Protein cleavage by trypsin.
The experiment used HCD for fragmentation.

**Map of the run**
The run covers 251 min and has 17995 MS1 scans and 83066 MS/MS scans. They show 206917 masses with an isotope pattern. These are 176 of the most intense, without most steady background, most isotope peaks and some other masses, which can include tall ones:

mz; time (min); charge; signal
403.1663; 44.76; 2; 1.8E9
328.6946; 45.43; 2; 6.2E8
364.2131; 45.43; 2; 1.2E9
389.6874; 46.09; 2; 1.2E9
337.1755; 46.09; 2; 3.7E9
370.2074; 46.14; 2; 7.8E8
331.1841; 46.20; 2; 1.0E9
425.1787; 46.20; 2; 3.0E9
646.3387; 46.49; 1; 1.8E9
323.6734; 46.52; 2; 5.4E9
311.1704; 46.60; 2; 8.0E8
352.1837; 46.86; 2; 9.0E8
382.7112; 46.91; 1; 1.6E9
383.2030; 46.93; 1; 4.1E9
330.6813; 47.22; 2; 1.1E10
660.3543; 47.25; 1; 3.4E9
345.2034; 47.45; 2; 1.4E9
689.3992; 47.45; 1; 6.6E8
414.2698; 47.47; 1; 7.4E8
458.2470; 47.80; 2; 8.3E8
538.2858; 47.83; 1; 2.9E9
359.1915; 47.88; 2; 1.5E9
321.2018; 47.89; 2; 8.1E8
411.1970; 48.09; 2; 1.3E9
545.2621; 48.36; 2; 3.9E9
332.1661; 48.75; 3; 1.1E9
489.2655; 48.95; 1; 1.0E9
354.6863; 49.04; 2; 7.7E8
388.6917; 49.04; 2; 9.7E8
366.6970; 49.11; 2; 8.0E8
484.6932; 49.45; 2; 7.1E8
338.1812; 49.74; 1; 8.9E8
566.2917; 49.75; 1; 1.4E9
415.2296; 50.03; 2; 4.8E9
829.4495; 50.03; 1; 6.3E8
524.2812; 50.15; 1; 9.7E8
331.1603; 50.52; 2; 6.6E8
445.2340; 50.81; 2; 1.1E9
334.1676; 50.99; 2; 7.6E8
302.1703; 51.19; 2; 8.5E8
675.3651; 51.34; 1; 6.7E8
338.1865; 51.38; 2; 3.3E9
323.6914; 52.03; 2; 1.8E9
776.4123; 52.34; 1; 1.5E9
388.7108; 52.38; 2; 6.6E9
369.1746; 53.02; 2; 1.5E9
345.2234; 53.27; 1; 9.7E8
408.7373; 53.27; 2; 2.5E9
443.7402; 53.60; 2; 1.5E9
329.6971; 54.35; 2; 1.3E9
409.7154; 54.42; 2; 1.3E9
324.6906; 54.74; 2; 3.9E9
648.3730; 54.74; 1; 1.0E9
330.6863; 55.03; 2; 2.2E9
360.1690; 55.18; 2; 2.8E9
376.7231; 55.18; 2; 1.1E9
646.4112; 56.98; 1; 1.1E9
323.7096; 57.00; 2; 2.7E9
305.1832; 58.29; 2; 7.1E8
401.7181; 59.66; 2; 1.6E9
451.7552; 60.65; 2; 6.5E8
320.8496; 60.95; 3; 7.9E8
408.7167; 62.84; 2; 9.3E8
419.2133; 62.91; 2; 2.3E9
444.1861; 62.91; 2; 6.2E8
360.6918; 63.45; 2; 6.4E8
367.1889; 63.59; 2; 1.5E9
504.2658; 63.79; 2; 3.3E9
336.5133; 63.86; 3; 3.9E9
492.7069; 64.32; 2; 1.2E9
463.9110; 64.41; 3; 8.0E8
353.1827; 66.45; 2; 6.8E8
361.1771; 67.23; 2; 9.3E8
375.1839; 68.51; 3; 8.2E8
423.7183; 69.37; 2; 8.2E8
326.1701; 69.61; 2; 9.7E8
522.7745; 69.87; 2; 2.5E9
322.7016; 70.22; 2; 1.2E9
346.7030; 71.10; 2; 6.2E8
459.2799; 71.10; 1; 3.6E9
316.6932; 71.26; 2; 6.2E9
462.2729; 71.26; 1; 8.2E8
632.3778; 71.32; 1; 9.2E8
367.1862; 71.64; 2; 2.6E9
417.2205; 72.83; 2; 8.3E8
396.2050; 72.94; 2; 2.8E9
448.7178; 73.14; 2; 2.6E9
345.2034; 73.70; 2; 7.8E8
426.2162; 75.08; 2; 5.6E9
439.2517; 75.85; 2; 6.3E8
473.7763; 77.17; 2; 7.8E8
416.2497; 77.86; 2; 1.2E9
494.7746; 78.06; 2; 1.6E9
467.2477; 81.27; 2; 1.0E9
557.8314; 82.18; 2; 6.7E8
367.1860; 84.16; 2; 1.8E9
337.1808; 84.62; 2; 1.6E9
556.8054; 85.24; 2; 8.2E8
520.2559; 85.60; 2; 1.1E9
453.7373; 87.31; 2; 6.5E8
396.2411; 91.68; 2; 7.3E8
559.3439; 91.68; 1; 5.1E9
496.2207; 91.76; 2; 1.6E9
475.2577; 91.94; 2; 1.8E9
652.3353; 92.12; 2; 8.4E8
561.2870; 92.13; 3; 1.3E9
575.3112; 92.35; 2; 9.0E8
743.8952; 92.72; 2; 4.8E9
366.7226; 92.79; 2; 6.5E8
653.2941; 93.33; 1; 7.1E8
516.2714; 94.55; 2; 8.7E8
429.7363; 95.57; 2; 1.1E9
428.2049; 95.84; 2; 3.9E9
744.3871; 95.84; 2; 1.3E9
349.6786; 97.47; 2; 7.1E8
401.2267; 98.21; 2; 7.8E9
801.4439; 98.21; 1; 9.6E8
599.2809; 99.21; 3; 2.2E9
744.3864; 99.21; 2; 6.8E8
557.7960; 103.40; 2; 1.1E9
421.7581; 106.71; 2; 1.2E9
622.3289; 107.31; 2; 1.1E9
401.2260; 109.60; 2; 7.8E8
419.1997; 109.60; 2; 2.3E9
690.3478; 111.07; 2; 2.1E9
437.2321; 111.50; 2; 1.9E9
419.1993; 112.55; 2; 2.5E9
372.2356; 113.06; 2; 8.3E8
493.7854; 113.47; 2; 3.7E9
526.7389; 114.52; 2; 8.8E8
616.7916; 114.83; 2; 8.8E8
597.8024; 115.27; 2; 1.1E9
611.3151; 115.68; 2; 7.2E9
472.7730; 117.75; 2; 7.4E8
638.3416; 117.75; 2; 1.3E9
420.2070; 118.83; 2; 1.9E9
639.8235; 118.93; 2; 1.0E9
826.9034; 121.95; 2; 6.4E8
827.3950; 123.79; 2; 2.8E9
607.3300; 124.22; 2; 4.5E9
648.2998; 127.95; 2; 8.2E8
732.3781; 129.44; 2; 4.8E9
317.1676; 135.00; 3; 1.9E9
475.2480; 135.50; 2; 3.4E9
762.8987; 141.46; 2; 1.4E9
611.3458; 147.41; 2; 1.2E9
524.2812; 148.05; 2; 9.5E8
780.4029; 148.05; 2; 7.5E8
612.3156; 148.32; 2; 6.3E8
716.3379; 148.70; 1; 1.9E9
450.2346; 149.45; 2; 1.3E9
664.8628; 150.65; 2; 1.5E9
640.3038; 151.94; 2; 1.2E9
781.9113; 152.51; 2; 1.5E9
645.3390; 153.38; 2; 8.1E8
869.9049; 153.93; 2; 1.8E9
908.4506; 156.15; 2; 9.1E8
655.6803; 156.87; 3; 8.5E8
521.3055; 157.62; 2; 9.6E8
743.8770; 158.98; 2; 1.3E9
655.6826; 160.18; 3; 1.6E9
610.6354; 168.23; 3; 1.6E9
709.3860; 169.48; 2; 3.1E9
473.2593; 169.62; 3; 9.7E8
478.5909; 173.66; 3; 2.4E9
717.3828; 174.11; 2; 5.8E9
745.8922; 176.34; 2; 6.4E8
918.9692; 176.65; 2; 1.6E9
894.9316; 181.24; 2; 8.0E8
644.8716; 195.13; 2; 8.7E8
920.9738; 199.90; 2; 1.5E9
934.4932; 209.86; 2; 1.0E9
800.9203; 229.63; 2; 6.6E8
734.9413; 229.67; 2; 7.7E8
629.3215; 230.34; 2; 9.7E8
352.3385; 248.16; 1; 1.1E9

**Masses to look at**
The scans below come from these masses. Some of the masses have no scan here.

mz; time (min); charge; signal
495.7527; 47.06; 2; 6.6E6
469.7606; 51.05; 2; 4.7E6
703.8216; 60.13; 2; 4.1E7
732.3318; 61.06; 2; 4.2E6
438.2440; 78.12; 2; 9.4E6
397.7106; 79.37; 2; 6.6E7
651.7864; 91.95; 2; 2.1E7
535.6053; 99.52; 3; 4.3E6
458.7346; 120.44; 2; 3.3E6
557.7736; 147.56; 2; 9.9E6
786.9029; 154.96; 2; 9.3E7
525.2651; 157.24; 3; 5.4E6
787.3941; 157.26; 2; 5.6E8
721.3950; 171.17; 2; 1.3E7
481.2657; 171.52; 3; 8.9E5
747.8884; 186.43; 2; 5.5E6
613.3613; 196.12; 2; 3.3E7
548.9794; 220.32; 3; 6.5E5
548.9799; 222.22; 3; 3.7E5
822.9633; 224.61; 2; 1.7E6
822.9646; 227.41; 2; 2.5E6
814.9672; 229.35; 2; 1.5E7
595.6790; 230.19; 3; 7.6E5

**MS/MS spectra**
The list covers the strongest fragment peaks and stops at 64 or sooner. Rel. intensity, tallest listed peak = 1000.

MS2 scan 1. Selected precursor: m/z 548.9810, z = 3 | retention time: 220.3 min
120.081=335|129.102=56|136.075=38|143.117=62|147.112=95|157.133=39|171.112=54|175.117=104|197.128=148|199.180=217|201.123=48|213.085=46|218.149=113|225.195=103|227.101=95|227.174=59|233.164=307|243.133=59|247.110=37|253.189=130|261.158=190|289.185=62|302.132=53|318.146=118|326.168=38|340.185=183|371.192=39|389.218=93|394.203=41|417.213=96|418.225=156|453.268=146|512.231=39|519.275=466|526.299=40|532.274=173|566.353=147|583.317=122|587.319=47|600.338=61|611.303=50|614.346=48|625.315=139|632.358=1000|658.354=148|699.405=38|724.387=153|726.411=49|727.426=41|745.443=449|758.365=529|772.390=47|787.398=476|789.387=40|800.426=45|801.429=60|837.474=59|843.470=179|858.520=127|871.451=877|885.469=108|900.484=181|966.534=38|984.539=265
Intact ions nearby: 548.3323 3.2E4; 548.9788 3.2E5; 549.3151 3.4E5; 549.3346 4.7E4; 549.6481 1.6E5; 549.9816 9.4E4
Candidate sequences:
#1 VM[Oxidation]AVLGAELILTEAAK (0.99)
Peak annotations: 129.102 y1-H2O | 147.112 y1 | 201.123 y2-NH3 | 218.149 y2 | 247.110 b2 | 289.185 y3 | 302.132 int TEA | 318.146 b3 | 371.192 int LGAE | 389.218 a4 | 417.213 b4 | 418.225 y4 | 519.275 y5 | 587.319 b6 | 614.346 y6-H2O | 632.358 y6 | 658.354 b7 | 727.426 y7-H2O | 745.443 y7 | 787.398 b8 | 858.520 y8 | 900.484 b9

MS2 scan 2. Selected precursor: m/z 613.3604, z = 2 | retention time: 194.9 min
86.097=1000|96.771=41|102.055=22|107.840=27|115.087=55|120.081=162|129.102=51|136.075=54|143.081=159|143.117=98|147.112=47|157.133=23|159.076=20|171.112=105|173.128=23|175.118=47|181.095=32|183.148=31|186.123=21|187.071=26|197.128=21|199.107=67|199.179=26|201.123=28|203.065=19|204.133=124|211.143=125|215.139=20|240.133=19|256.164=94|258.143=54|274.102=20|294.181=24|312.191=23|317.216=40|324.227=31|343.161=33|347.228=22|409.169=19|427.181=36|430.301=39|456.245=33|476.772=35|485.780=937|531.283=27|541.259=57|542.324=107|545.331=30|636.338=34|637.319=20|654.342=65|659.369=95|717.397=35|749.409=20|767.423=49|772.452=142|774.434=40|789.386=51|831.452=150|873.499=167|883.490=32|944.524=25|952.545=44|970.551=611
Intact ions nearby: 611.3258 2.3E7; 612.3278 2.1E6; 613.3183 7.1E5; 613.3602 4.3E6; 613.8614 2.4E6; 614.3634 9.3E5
Candidate sequences:
#1 AALPTINDLIGK (0.99)
Peak annotations: 86.097 L/I immonium | 115.087 a2 | 129.102 y1-H2O | 143.081 b2 | 143.117 int IG-CO | 147.112 y1 | 171.112 int IG | 181.095 int PT-H2O | 183.148 int LP-CO | 186.123 y2-H2O | 197.128 int TI-H2O | 199.107 int PT | 204.133 y2 | 211.143 int LP | 215.139 int TI | 256.164 b3 | 294.181 int LPT-H2O | 312.191 int LPT | 317.216 y3 | 343.161 int IND | 430.301 y4 | 456.245 int INDL | 476.772 y9-H2O++ | 485.780 y9++ | 541.259 int PTIND | 542.324 y10++ | 545.331 y5 | 654.342 int PTINDL | 659.369 y6 | 772.452 y7 | 873.499 y8 | 952.545 y9-H2O | 970.551 y9

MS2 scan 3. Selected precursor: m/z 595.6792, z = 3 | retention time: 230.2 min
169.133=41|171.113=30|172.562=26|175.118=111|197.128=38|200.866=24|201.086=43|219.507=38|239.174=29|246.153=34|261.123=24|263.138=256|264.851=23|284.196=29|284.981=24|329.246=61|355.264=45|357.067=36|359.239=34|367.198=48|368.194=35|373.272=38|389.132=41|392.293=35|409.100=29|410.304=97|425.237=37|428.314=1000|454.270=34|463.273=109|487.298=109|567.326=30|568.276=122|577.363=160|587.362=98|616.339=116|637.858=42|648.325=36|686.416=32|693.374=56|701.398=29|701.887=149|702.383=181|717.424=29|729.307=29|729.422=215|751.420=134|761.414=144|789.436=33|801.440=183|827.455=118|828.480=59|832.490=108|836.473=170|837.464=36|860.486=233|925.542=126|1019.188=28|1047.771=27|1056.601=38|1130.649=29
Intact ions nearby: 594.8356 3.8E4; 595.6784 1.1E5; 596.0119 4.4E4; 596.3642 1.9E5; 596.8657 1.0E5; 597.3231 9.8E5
Candidate sequences:
#1 IGLVQDLVPVLEQIAR, carrying a sodium ion in place of a proton (+21.982 Da) at an undetermined site (0.90)
Peak annotations: 171.113 b2 | 175.118 y1 | 246.153 y2 | 284.196 b3 | 359.239 y3 | 454.270 y8-H2O++ | 463.273 y8++ | 487.298 y4 | 616.339 y5 | 637.858 y11++ | 648.325 b6 | 693.374 y12-NH3++ | 701.887 y12++ | 702.383 y12++ M+1 | 729.422 y6 | 751.420 y13++ | 761.414 b7 | 827.455 y15-H2O++ | 828.480 y7 | 832.490 a8 | 836.473 y15++ | 860.486 b8 | 925.542 y8 | 1056.601 b10

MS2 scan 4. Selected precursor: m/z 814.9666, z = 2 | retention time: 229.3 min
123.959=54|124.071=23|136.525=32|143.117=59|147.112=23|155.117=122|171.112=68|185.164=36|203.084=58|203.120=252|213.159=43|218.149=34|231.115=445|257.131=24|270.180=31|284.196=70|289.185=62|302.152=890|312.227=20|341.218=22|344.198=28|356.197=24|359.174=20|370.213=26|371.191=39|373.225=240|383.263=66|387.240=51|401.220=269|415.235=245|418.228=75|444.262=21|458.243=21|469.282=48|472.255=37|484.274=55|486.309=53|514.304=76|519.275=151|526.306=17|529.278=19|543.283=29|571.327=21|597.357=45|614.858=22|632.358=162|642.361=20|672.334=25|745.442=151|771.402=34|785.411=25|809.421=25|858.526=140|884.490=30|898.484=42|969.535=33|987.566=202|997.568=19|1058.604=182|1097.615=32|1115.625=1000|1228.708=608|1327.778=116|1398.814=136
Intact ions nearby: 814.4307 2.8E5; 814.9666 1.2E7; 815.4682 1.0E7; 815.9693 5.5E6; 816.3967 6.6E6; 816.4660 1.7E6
Against scan 1, this peptide measures about 16.00 Da lighter. The peaks in common include that scan's y1, y2, y3, y4, y5, y6, y7 and y8. Shifted by that mass: that scan's b3 to 302.152, b4 to 401.220, b6 to 571.327, b7 to 642.361, b8 to 771.402.
Candidate sequences:
#1 VMAVLGAELILTEAAK (0.99)
Peak annotations: 143.117 int AV-CO | 147.112 y1 | 171.112 int AV | 185.164 int VL-CO | 203.084 int MA | 203.120 a2 | 213.159 int VL | 218.149 y2 | 231.115 b2 | 270.180 int VLG | 284.196 int AVL | 289.185 y3 | 302.152 b3 | 341.218 int AVLG | 371.191 int LGAE | 373.225 a4 | 401.220 b4 | 415.235 int MAVL | 418.228 y4 | 486.309 a5 | 514.304 b5 | 519.275 y5 | 571.327 b6 | 614.858 y12++ | 632.358 y6 | 642.361 b7 | 745.442 y7 | 771.402 b8 | 858.526 y8 | 884.490 b9 | 987.566 y9 | 997.568 b10 | 1058.604 y10 | 1097.615 y11-H2O | 1115.625 y11 | 1228.708 y12 | 1327.778 y13 | 1398.814 y14

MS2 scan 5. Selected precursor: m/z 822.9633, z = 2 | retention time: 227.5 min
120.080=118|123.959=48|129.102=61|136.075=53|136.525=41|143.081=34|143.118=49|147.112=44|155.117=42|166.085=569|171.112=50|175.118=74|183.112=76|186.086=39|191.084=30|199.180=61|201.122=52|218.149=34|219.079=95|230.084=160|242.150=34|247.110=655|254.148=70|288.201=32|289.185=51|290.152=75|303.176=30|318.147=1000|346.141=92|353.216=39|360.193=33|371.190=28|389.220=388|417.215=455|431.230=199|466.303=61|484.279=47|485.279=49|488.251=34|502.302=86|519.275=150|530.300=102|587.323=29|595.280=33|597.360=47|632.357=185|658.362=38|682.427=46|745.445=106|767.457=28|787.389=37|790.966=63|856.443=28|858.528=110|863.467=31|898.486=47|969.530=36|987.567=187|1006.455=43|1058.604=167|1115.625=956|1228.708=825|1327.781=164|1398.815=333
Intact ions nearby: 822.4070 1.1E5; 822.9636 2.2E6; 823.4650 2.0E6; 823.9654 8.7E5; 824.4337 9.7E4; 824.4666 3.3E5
The same neutral mass as scan 1, at another charge, but 7 min later. Recurring here: scan 1's b7, y1, y2, y3, y5, y6, y7 and y8.
Candidate sequences:
#1 VM[Oxidation]AVLGAELILTEAAK (0.99)
Peak annotations: 129.102 y1-H2O | 143.081 int AA | 143.118 int AV-CO | 147.112 y1 | 171.112 int AV | 183.112 b2-CH4SO | 191.084 int M[Oxidation]A-CO | 201.122 y2-NH3 | 218.149 y2 | 219.079 int M[Oxidation]A | 242.150 int LGA | 247.110 b2 | 254.148 b3-CH4SO | 289.185 y3 | 290.152 a3 | 318.147 b3 | 353.216 b4-CH4SO | 371.190 int LGAE | 389.220 a4 | 417.215 b4 | 431.230 int M[Oxidation]AVL | 466.303 b5-CH4SO | 485.279 y9-H2O++ | 502.302 a5 | 519.275 y5 | 530.300 b5 | 587.323 b6 | 632.357 y6 | 658.362 b7 | 745.445 y7 | 790.966 prec-CH4SO++ | 858.528 y8 | 987.567 y9 | 1058.604 y10 | 1115.625 y11 | 1228.708 y12 | 1327.781 y13 | 1398.815 y14

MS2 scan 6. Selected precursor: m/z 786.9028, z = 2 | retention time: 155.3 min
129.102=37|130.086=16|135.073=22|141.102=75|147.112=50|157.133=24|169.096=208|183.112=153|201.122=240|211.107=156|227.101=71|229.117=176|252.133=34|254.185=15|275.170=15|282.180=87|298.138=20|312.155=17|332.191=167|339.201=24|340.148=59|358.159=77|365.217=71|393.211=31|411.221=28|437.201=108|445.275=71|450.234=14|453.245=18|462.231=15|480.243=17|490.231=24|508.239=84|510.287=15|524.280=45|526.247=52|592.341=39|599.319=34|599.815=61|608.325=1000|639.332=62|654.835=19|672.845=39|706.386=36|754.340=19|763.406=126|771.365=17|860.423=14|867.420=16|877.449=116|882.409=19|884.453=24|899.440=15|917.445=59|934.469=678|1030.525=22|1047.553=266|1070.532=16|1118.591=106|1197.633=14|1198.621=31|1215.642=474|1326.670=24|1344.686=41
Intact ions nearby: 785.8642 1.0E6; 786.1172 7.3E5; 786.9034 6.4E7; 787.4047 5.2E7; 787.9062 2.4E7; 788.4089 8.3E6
Candidate sequences:
#1 EVEPALGNGNFLGQK (0.99)
Peak annotations: 129.102 y1-H2O | 130.086 y1-NH3 | 141.102 int PA-CO | 147.112 y1 | 169.096 int PA | 201.122 a2 | 211.107 b2-H2O | 227.101 int EP | 229.117 b2 | 275.170 y2 | 282.180 int PAL | 298.138 int EPA | 332.191 y3 | 339.201 int PALG | 340.148 b3-H2O | 358.159 b3 | 411.221 int EPAL | 437.201 b4-H2O | 445.275 y4 | 453.245 int PALGN | 508.239 b5-H2O | 524.280 y10++ | 526.247 b5 | 592.341 y5 | 599.815 y12-NH3++ | 608.325 y12++ | 639.332 b6 | 672.845 y13++ | 706.386 y6 | 763.406 y7 | 860.423 y8-NH3 | 867.420 b9 | 877.449 y8 | 917.445 y9-NH3 | 934.469 y9 | 1030.525 y10-NH3 | 1047.553 y10 | 1118.591 y11 | 1198.621 y12-NH3 | 1215.642 y12 | 1326.670 y13-H2O | 1344.686 y13

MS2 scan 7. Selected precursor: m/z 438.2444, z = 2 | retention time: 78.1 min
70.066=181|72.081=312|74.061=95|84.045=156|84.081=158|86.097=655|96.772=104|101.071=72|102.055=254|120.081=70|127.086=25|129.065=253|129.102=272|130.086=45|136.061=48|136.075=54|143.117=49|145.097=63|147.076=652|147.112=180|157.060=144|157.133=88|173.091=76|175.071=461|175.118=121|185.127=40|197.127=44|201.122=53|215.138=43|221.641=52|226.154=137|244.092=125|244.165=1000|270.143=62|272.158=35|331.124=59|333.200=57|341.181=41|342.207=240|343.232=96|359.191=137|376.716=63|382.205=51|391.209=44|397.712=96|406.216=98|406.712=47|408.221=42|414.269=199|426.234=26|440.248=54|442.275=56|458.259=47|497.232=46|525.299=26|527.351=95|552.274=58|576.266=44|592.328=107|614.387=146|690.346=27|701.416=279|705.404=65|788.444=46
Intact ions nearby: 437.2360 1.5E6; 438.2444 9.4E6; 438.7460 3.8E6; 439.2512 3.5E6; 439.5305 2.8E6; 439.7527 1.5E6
Candidate sequences:
#1 SSSSIAVPK (0.99)
Peak annotations: 70.066 P immonium | 72.081 V immonium | 84.081 K-NH3 immonium | 86.097 L/I immonium | 129.102 y1-H2O | 130.086 y1-NH3 | 147.076 a2 | 147.112 y1 | 157.060 b2-H2O | 157.133 int IA-CO | 175.071 b2 | 185.127 int IA | 197.127 int VP | 201.122 int SI | 226.154 y2-H2O | 244.092 b3-H2O | 244.165 y2 | 272.158 int SIA | 331.124 b4-H2O | 342.207 y7-H2O++ | 343.232 y3 | 359.191 int SSIA | 414.269 y4 | 527.351 y5 | 614.387 y6 | 701.416 y7 | 788.444 y8

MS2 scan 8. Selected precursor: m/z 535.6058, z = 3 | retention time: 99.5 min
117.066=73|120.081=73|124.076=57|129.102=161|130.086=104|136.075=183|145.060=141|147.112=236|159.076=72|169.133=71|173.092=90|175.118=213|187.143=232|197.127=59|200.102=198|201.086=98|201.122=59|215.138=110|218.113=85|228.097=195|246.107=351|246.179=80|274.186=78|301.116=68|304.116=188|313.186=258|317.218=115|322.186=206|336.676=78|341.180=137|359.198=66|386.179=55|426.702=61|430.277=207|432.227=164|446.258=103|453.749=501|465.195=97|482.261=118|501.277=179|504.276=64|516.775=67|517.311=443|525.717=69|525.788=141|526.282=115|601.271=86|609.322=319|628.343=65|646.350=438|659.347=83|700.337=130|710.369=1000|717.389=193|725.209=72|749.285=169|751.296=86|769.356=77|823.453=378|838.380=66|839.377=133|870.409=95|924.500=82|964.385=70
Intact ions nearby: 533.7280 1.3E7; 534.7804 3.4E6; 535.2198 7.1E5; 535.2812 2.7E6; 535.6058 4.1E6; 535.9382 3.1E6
Candidate sequences:
#1 TFHTGGVSTAESGVVR (0.99)
Peak annotations: 120.081 F immonium | 175.118 y1 | 274.186 y2 | 359.198 y7++ | 386.179 b3 | 430.277 y4 | 517.311 y5 | 601.271 b6 | 628.343 y6-H2O | 646.350 y6 | 700.337 b7 | 717.389 y7 | 769.356 b8-H2O | 870.409 b9-H2O

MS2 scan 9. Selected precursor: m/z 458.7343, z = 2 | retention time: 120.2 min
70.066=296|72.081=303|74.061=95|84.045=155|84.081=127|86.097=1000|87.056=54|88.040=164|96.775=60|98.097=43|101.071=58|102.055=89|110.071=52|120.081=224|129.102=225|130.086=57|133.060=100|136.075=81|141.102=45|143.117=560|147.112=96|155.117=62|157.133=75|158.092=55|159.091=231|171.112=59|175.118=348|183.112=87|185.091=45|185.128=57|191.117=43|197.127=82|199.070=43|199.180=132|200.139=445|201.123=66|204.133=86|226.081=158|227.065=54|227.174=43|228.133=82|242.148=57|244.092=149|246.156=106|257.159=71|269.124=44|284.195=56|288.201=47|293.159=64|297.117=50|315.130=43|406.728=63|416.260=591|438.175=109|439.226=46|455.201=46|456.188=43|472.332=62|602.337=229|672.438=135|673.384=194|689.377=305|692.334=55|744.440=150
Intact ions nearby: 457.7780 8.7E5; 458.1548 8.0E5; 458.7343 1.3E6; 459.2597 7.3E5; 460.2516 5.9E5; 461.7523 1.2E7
Candidate sequences:
#1 ENAWGLAR (0.95)
Peak annotations: 84.045 E-H2O immonium | 86.097 L/I immonium | 87.056 N immonium | 102.055 a1 | 158.092 y1-NH3 | 159.091 W immonium | 175.118 y1 | 226.081 b2-H2O | 227.065 b2-NH3 | 242.148 int GLA | 244.092 b2 | 246.156 y2 | 293.159 y5-NH3++ | 297.117 b3-H2O | 315.130 b3 | 416.260 y4 | 602.337 y5 | 673.384 y6

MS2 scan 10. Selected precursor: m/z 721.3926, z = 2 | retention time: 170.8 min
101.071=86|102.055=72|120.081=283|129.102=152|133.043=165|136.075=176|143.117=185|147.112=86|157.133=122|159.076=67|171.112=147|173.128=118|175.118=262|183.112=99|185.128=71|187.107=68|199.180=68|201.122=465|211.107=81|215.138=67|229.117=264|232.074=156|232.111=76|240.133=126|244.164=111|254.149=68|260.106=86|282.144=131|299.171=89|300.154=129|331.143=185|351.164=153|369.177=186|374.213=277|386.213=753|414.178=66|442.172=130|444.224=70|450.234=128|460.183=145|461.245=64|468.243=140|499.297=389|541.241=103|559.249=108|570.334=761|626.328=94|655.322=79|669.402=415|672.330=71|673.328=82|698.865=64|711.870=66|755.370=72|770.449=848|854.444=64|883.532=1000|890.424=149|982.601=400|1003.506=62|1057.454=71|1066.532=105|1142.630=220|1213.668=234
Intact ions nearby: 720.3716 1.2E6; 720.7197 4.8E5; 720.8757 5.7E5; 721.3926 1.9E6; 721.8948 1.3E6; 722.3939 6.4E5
Candidate sequences:
#1 EVAC[Carbamidomethyl]VLTVALPNR (0.99)
Peak annotations: 102.055 a1 | 133.043 C(cam) immonium | 143.117 int VA-CO | 157.133 int AL-CO | 171.112 int VA | 175.118 y1 | 185.128 int AL | 201.122 a2 | 211.107 b2-H2O | 215.138 int LT | 229.117 b2 | 232.074 int AC[Carbamidomethyl] | 232.111 int C[Carbamidomethyl]V-CO | 260.106 int C[Carbamidomethyl]V | 282.144 b3-H2O | 300.154 b3 | 331.143 int VAC[Carbamidomethyl] | 386.213 y3 | 442.172 b4-H2O | 444.224 int AC[Carbamidomethyl]VL | 460.183 b4 | 499.297 y4 | 541.241 b5-H2O | 559.249 b5 | 570.334 y5 | 669.402 y6 | 672.330 b6 | 755.370 b7-H2O | 770.449 y7 | 854.444 b8-H2O | 883.532 y8 | 982.601 y9 | 1142.630 y10 | 1213.668 y11

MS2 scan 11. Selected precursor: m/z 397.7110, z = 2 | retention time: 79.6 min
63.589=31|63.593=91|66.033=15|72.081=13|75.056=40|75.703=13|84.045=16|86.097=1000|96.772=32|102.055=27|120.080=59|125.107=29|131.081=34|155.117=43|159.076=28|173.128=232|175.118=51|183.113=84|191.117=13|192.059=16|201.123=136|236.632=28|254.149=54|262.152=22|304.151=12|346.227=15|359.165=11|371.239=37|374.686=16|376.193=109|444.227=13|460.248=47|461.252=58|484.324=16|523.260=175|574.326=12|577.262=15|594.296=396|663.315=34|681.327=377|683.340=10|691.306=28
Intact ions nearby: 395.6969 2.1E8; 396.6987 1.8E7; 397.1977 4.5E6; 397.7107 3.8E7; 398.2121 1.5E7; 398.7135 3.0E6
Candidate sequences:
#1 LSAFNSR (0.85)
#2 ISAFNSR (0.10)
I/L variants: identical fragment masses.
Peak annotations for the first candidate: 86.097 L/I immonium | 120.080 F immonium | 131.081 int SA-CO | 159.076 int SA | 173.128 a2 | 175.118 y1 | 183.113 b2-H2O | 201.123 b2 | 254.149 b3-H2O | 262.152 y2 | 359.165 y3-NH3 | 376.193 y3 | 523.260 y4 | 594.296 y5 | 663.315 y6-H2O | 681.327 y6

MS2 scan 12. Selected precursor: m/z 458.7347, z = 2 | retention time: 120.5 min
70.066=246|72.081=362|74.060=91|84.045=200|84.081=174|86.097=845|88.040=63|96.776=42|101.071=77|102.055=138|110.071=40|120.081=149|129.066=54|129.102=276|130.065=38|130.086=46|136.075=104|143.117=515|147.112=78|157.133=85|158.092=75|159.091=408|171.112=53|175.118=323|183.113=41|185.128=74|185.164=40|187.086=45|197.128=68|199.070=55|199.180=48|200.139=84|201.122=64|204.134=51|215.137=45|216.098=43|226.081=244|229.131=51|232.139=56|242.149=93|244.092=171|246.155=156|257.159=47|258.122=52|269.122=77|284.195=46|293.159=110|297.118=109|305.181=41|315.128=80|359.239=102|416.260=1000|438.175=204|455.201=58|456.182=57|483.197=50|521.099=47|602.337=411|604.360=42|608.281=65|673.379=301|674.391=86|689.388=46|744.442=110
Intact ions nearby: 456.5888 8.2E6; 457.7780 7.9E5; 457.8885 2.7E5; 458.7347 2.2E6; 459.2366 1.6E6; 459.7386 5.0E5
Same precursor as scan 9 and at about the same time. Recurring here: scan 9's b2, b3, y1, y2, y4, y5 and y6.
Candidate sequences:
#1 ENAWGLAR (0.99)
Peak annotations: 84.045 E-H2O immonium | 86.097 L/I immonium | 102.055 a1 | 143.117 int GL-CO | 157.133 int LA-CO | 158.092 y1-NH3 | 159.091 W immonium | 171.112 int GL | 175.118 y1 | 185.128 int LA | 216.098 a2 | 226.081 b2-H2O | 229.131 y2-NH3 | 242.149 int GLA | 244.092 b2 | 246.155 y2 | 258.122 int AW | 293.159 y5-NH3++ | 297.118 b3-H2O | 315.128 b3 | 359.239 y3 | 416.260 y4 | 483.197 b4-H2O | 602.337 y5 | 673.379 y6

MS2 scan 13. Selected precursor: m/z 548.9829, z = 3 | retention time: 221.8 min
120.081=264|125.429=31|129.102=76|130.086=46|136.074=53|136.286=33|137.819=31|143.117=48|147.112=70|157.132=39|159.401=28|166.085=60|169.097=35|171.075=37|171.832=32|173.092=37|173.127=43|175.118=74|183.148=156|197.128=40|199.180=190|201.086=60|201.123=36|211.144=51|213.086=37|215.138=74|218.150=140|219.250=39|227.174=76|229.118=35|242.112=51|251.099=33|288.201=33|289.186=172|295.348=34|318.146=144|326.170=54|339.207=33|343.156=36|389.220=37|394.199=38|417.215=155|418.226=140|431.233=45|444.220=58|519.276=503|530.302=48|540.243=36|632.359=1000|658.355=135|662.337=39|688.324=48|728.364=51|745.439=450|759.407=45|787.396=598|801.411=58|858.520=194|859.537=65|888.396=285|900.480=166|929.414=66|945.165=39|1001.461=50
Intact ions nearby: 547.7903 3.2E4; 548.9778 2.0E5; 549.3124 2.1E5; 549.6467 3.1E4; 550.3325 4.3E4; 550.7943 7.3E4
Same precursor as scan 1, but 2 min later. Shared peaks include that scan's y1, y2, y3, y4, y5, y6, y7 and y8.
Candidate sequences:
#1 VM[Oxidation]AVLGAELILTEAAK (0.90)
Peak annotations: 129.102 y1-H2O | 130.086 y1-NH3 | 147.112 y1 | 173.092 int AE-CO | 197.128 int LT-H2O | 199.180 int LI-CO | 201.086 int AE | 201.123 y2-NH3 | 215.138 int LT | 218.150 y2 | 227.174 int LI | 289.186 y3 | 318.146 b3 | 389.220 a4 | 417.215 b4 | 418.226 y4 | 519.276 y5 | 530.302 b5 | 632.359 y6 | 658.355 b7 | 745.439 y7 | 759.407 a8 | 787.396 b8 | 858.520 y8 | 900.480 b9

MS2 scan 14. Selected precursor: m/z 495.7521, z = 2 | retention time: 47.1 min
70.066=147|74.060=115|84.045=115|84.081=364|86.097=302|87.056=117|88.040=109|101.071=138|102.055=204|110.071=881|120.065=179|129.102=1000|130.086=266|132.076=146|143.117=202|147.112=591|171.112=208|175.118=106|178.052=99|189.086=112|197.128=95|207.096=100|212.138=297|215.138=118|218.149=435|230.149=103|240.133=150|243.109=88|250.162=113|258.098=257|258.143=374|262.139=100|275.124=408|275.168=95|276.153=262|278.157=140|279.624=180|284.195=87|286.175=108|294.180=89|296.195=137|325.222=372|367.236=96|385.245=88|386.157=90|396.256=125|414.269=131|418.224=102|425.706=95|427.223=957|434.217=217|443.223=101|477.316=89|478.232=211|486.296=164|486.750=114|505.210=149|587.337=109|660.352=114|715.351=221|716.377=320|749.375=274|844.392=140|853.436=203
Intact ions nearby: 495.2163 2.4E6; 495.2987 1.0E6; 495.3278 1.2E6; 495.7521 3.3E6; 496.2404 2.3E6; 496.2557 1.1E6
Candidate sequences:
#1 HHETPIEK (0.99)
Peak annotations: 70.066 P immonium | 74.060 T immonium | 84.045 E-H2O immonium | 84.081 K-NH3 immonium | 86.097 L/I immonium | 102.055 E immonium | 110.071 H immonium | 129.102 y1-H2O | 130.086 y1-NH3 | 147.112 y1 | 258.143 y2-H2O | 275.124 b2 | 276.153 y2 | 386.157 b3-H2O | 418.224 y7-H2O++ | 427.223 y7++ | 486.296 y4 | 486.750 prec-H2O++ | 505.210 b4 | 587.337 y5 | 715.351 b6 | 716.377 y6 | 844.392 b7 | 853.436 y7

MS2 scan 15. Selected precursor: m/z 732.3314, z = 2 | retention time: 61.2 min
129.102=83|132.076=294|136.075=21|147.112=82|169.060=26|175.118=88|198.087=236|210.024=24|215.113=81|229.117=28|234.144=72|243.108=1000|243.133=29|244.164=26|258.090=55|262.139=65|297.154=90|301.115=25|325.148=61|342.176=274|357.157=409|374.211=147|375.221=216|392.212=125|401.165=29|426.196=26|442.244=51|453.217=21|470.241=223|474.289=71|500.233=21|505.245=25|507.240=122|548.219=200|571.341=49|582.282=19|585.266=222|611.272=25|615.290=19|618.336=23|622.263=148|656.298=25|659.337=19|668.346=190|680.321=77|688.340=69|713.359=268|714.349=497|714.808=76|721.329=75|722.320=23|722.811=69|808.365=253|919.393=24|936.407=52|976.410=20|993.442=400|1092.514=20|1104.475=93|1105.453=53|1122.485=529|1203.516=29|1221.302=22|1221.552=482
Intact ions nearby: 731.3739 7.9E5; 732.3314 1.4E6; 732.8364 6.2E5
Candidate sequences:
#1 [Carbamidomethyl]-GQVEGQSVDDGTSK (0.65)
Peak annotations: 129.102 y1-H2O | 147.112 y1 | 215.113 a2 | 229.117 int VE | 234.144 y2 | 243.108 b2 | 325.148 b3-NH3 | 342.176 b3 | 392.212 y4 | 507.240 y5 | 622.263 y6 | 656.298 b6 | 721.329 y7 | 808.365 y8 | 919.393 y9-NH3 | 976.410 y10-NH3 | 993.442 y10 | 1104.475 y11-H2O | 1105.453 y11-NH3 | 1122.485 y11 | 1221.552 y12

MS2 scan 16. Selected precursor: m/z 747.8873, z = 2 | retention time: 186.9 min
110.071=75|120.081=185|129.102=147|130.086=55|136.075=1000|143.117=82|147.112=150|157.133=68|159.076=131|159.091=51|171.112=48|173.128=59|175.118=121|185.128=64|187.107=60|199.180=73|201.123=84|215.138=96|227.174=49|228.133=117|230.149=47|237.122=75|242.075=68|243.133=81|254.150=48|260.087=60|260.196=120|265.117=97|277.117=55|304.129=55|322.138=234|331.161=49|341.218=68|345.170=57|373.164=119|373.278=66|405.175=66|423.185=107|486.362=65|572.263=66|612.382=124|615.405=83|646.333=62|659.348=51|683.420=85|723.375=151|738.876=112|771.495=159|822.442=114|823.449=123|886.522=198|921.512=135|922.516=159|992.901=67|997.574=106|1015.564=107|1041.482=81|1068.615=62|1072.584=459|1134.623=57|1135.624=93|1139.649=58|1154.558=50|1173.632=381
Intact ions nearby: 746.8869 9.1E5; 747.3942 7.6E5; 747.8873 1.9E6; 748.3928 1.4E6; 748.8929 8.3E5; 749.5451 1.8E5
Candidate sequences:
#1 TGYTGEDGVELLLK (0.99)
Peak annotations: 129.102 y1-H2O | 130.086 y1-NH3 | 136.075 Y immonium | 147.112 y1 | 159.076 b2 | 199.180 int LL-CO | 215.138 int EL-CO | 227.174 int LL | 237.122 int YT-CO | 243.133 int EL | 260.196 y2 | 265.117 int YT | 304.129 b3-H2O | 322.138 b3 | 373.278 y3 | 405.175 b4-H2O | 423.185 b4 | 486.362 y4 | 615.405 y5 | 738.876 prec-H2O++ | 771.495 y7 | 886.522 y8 | 1015.564 y9 | 1072.584 y10 | 1173.632 y11

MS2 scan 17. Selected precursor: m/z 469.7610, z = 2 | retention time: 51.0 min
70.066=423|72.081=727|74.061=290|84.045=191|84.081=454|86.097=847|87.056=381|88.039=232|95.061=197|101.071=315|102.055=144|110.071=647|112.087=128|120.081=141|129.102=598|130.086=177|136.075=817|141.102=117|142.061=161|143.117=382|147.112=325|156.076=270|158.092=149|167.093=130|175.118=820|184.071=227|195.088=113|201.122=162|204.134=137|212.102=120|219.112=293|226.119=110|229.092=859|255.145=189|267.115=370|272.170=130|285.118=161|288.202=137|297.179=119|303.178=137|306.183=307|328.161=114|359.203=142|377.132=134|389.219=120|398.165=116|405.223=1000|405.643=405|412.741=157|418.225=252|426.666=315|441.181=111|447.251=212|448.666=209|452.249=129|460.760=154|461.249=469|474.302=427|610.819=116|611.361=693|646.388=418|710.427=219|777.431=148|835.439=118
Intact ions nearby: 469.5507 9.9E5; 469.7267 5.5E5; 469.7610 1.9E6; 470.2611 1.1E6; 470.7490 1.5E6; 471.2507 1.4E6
Candidate sequences: no reliable match

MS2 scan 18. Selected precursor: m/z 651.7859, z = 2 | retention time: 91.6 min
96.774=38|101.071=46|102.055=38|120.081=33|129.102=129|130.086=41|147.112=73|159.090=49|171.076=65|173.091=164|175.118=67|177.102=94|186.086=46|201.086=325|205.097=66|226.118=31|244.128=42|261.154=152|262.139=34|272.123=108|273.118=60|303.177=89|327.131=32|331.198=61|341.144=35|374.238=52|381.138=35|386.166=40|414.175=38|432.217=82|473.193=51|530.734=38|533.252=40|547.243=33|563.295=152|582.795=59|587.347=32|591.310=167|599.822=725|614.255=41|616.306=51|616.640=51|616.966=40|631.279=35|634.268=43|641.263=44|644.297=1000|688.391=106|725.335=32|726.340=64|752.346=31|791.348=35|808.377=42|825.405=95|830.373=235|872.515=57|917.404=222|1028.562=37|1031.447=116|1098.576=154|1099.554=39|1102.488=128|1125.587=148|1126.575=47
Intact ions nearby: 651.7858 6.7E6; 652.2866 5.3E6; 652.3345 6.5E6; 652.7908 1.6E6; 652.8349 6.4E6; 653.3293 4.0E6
Candidate sequences:
#1 AEANSWPDEQR (0.99)
Peak annotations: 101.071 Q immonium | 102.055 E immonium | 159.090 W immonium | 173.091 a2 | 175.118 y1 | 186.086 int AN | 201.086 b2 | 244.128 a3 | 272.123 b3 | 273.118 int ANS | 303.177 y2 | 386.166 b4 | 432.217 y3 | 473.193 b5 | 547.243 y4 | 641.263 b6-H2O | 644.297 y5 | 830.373 y6 | 917.404 y7 | 1031.447 y8 | 1102.488 y9

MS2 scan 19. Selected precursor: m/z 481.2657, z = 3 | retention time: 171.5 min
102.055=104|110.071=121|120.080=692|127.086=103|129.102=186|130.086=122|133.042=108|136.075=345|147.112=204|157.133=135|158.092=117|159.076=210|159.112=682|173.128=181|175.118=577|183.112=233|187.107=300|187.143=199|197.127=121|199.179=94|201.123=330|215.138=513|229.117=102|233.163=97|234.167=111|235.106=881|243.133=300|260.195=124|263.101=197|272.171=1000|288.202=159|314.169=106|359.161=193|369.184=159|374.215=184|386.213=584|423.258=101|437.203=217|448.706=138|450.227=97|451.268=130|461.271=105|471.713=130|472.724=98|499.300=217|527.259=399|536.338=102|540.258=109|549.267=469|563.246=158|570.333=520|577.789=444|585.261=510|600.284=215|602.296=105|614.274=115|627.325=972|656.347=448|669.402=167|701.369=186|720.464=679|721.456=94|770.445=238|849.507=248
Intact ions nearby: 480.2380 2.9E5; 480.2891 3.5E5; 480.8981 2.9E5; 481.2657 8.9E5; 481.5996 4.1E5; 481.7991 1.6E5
The same neutral mass as scan 10, in a different charge state. Shared peaks include that scan's b2, y1, y3, y4, y5, y6 and y7.
Candidate sequences:
#1 EVAC[Carbamidomethyl]VLTVALPNR (0.99)
Peak annotations: 102.055 a1 | 133.042 C(cam) immonium | 158.092 y1-NH3 | 175.118 y1 | 201.123 a2 | 229.117 b2 | 369.184 y3-NH3 | 386.213 y3 | 499.300 y4 | 570.333 y5 | 669.402 y6 | 770.445 y7

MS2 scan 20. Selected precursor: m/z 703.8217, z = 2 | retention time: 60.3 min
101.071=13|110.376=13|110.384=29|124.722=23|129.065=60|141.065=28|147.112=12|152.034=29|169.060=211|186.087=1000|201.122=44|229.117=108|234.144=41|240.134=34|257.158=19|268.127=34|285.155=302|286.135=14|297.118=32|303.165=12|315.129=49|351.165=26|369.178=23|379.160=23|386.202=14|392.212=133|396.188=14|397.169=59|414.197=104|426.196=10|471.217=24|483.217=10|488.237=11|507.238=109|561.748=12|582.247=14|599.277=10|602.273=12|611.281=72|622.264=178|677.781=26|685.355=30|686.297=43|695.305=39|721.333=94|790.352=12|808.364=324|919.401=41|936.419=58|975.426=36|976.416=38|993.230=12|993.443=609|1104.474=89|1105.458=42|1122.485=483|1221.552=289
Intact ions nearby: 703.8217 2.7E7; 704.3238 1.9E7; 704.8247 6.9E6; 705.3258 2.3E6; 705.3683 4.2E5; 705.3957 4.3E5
Candidate sequences:
#1 GQVEGQSVDDGTSK (0.99)
Peak annotations: 101.071 Q immonium | 147.112 y1 | 169.060 b2-NH3 | 186.087 b2 | 201.122 int VE-CO | 229.117 int VE | 234.144 y2 | 257.158 a3 | 268.127 b3-NH3 | 285.155 b3 | 297.118 int EGQ-H2O | 315.129 int EGQ | 386.202 a4 | 392.212 y4 | 396.188 b4-H2O | 397.169 b4-NH3 | 414.197 b4 | 471.217 b5 | 507.238 y5 | 561.748 y11++ | 582.247 b6-NH3 | 599.277 b6 | 602.273 y12-H2O++ | 611.281 y12++ | 622.264 y6 | 695.305 prec-NH3++ | 721.333 y7 | 790.352 y8-H2O | 808.364 y8 | 919.401 y9-NH3 | 936.419 y9 | 975.426 y10-H2O | 976.416 y10-NH3 | 993.443 y10 | 1104.474 y11-H2O | 1105.458 y11-NH3 | 1122.485 y11 | 1221.552 y12

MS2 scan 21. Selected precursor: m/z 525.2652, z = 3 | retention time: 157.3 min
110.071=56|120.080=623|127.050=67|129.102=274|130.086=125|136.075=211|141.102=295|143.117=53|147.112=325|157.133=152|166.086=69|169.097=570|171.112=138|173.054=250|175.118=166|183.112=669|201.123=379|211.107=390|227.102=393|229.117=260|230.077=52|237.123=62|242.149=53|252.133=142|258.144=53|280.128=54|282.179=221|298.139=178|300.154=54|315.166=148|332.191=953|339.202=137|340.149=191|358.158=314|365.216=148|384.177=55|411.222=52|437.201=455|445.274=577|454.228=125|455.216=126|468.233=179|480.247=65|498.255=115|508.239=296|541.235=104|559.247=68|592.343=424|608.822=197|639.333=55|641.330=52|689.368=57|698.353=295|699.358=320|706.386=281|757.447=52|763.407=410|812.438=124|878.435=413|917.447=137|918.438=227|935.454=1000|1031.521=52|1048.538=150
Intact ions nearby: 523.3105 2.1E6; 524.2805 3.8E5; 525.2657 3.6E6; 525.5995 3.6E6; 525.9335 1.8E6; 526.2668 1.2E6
Relative to scan 6, this peptide measures about 0.98 Da heavier. Shared peaks include that scan's b3, b6, y1, y3, y4, y5, y6 and y7. Shifted by that mass, divided by the ion's charge: that scan's y8 to 878.435, y9 to 935.454, y10 to 1048.538, y12++ to 608.822.
Candidate sequences:
#1 EVEPALGN[Deamidated]GNFLGQK (0.99)
Peak annotations: 120.080 F immonium | 129.102 y1-H2O | 130.086 y1-NH3 | 141.102 int PA-CO | 143.117 int LG-CO | 147.112 y1 | 169.097 int PA | 171.112 int LG | 173.054 int GN[Deamidated] | 201.123 a2 | 211.107 b2-H2O | 227.102 int EP | 229.117 b2 | 230.077 int GN[Deamidated]G | 242.149 int ALG | 258.144 y2-NH3 | 280.128 int EPA-H2O | 282.179 int PAL | 298.139 int EPA | 315.166 y3-NH3 | 332.191 y3 | 339.202 int PALG | 340.149 b3-H2O | 358.158 b3 | 411.222 int EPAL | 437.201 b4-H2O | 445.274 y4 | 454.228 int PALGN[Deamidated] | 455.216 b4 | 468.233 y9++ | 508.239 b5-H2O | 592.343 y5 | 608.822 y12++ | 639.333 b6 | 706.386 y6 | 763.407 y7 | 878.435 y8 | 935.454 y9 | 1031.521 y10-NH3 | 1048.538 y10

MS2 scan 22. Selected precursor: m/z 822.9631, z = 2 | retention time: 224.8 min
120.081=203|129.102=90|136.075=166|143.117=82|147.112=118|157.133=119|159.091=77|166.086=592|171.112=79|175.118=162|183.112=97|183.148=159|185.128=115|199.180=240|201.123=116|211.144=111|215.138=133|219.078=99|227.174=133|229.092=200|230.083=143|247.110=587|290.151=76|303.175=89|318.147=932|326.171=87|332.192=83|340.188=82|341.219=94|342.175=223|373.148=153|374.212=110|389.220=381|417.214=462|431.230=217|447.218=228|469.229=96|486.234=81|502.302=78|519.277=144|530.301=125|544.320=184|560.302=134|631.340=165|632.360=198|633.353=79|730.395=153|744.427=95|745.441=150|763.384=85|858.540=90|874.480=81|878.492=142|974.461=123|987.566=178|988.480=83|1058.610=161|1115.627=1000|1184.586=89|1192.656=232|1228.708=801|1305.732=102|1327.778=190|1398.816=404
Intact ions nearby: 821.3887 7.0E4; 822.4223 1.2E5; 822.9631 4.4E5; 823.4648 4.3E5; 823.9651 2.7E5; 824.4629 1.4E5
The same precursor as scan 5, but 3 min earlier. Recurring here: that scan's y6, y7, y9, y10, y11, y12, y13 and y14.
Candidate sequences:
#1 VM[Oxidation]AVLGAELILTEAAK (0.99)
Peak annotations: 129.102 y1-H2O | 143.117 int AV-CO | 147.112 y1 | 171.112 int AV | 183.112 b2-CH4SO | 199.180 int LI-CO | 201.123 y2-NH3 | 215.138 int LT | 219.078 int M[Oxidation]A | 227.174 int LI | 247.110 b2 | 290.151 a3 | 318.147 b3 | 341.219 int AVLG | 389.220 a4 | 417.214 b4 | 431.230 int M[Oxidation]AVL | 502.302 a5 | 519.277 y5 | 530.301 b5 | 632.360 y6 | 745.441 y7 | 987.566 y9 | 1058.610 y10 | 1115.627 y11 | 1228.708 y12 | 1327.778 y13 | 1398.816 y14

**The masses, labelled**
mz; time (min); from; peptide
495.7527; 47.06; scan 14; HHETPIEK
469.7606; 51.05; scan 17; unassigned
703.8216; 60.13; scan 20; GQVEGQSVDDGTSK
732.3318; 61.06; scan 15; [Carbamidomethyl]-GQVEGQSVDDGTSK (uncertain)
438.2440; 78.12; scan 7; SSSSIAVPK
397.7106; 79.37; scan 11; LSAFNSR
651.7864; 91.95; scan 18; AEANSWPDEQR
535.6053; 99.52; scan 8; TFHTGGVSTAESGVVR
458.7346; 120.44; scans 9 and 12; ENAWGLAR
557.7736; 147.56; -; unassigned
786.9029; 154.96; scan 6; EVEPALGNGNFLGQK
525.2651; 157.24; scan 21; EVEPALGN[Deamidated]GNFLGQK
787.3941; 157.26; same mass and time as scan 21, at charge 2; EVEPALGN[Deamidated]GNFLGQK
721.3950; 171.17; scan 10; EVAC[Carbamidomethyl]VLTVALPNR
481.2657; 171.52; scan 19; EVAC[Carbamidomethyl]VLTVALPNR
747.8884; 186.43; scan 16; TGYTGEDGVELLLK
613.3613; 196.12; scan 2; AALPTINDLIGK
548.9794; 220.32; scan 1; VM[Oxidation]AVLGAELILTEAAK
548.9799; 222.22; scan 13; VM[Oxidation]AVLGAELILTEAAK
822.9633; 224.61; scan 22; VM[Oxidation]AVLGAELILTEAAK
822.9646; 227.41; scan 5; VM[Oxidation]AVLGAELILTEAAK
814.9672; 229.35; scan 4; VMAVLGAELILTEAAK
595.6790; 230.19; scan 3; IGLVQDLVPVLEQIAR with a sodium ion in place of a proton (+21.982 Da) (unlocalised)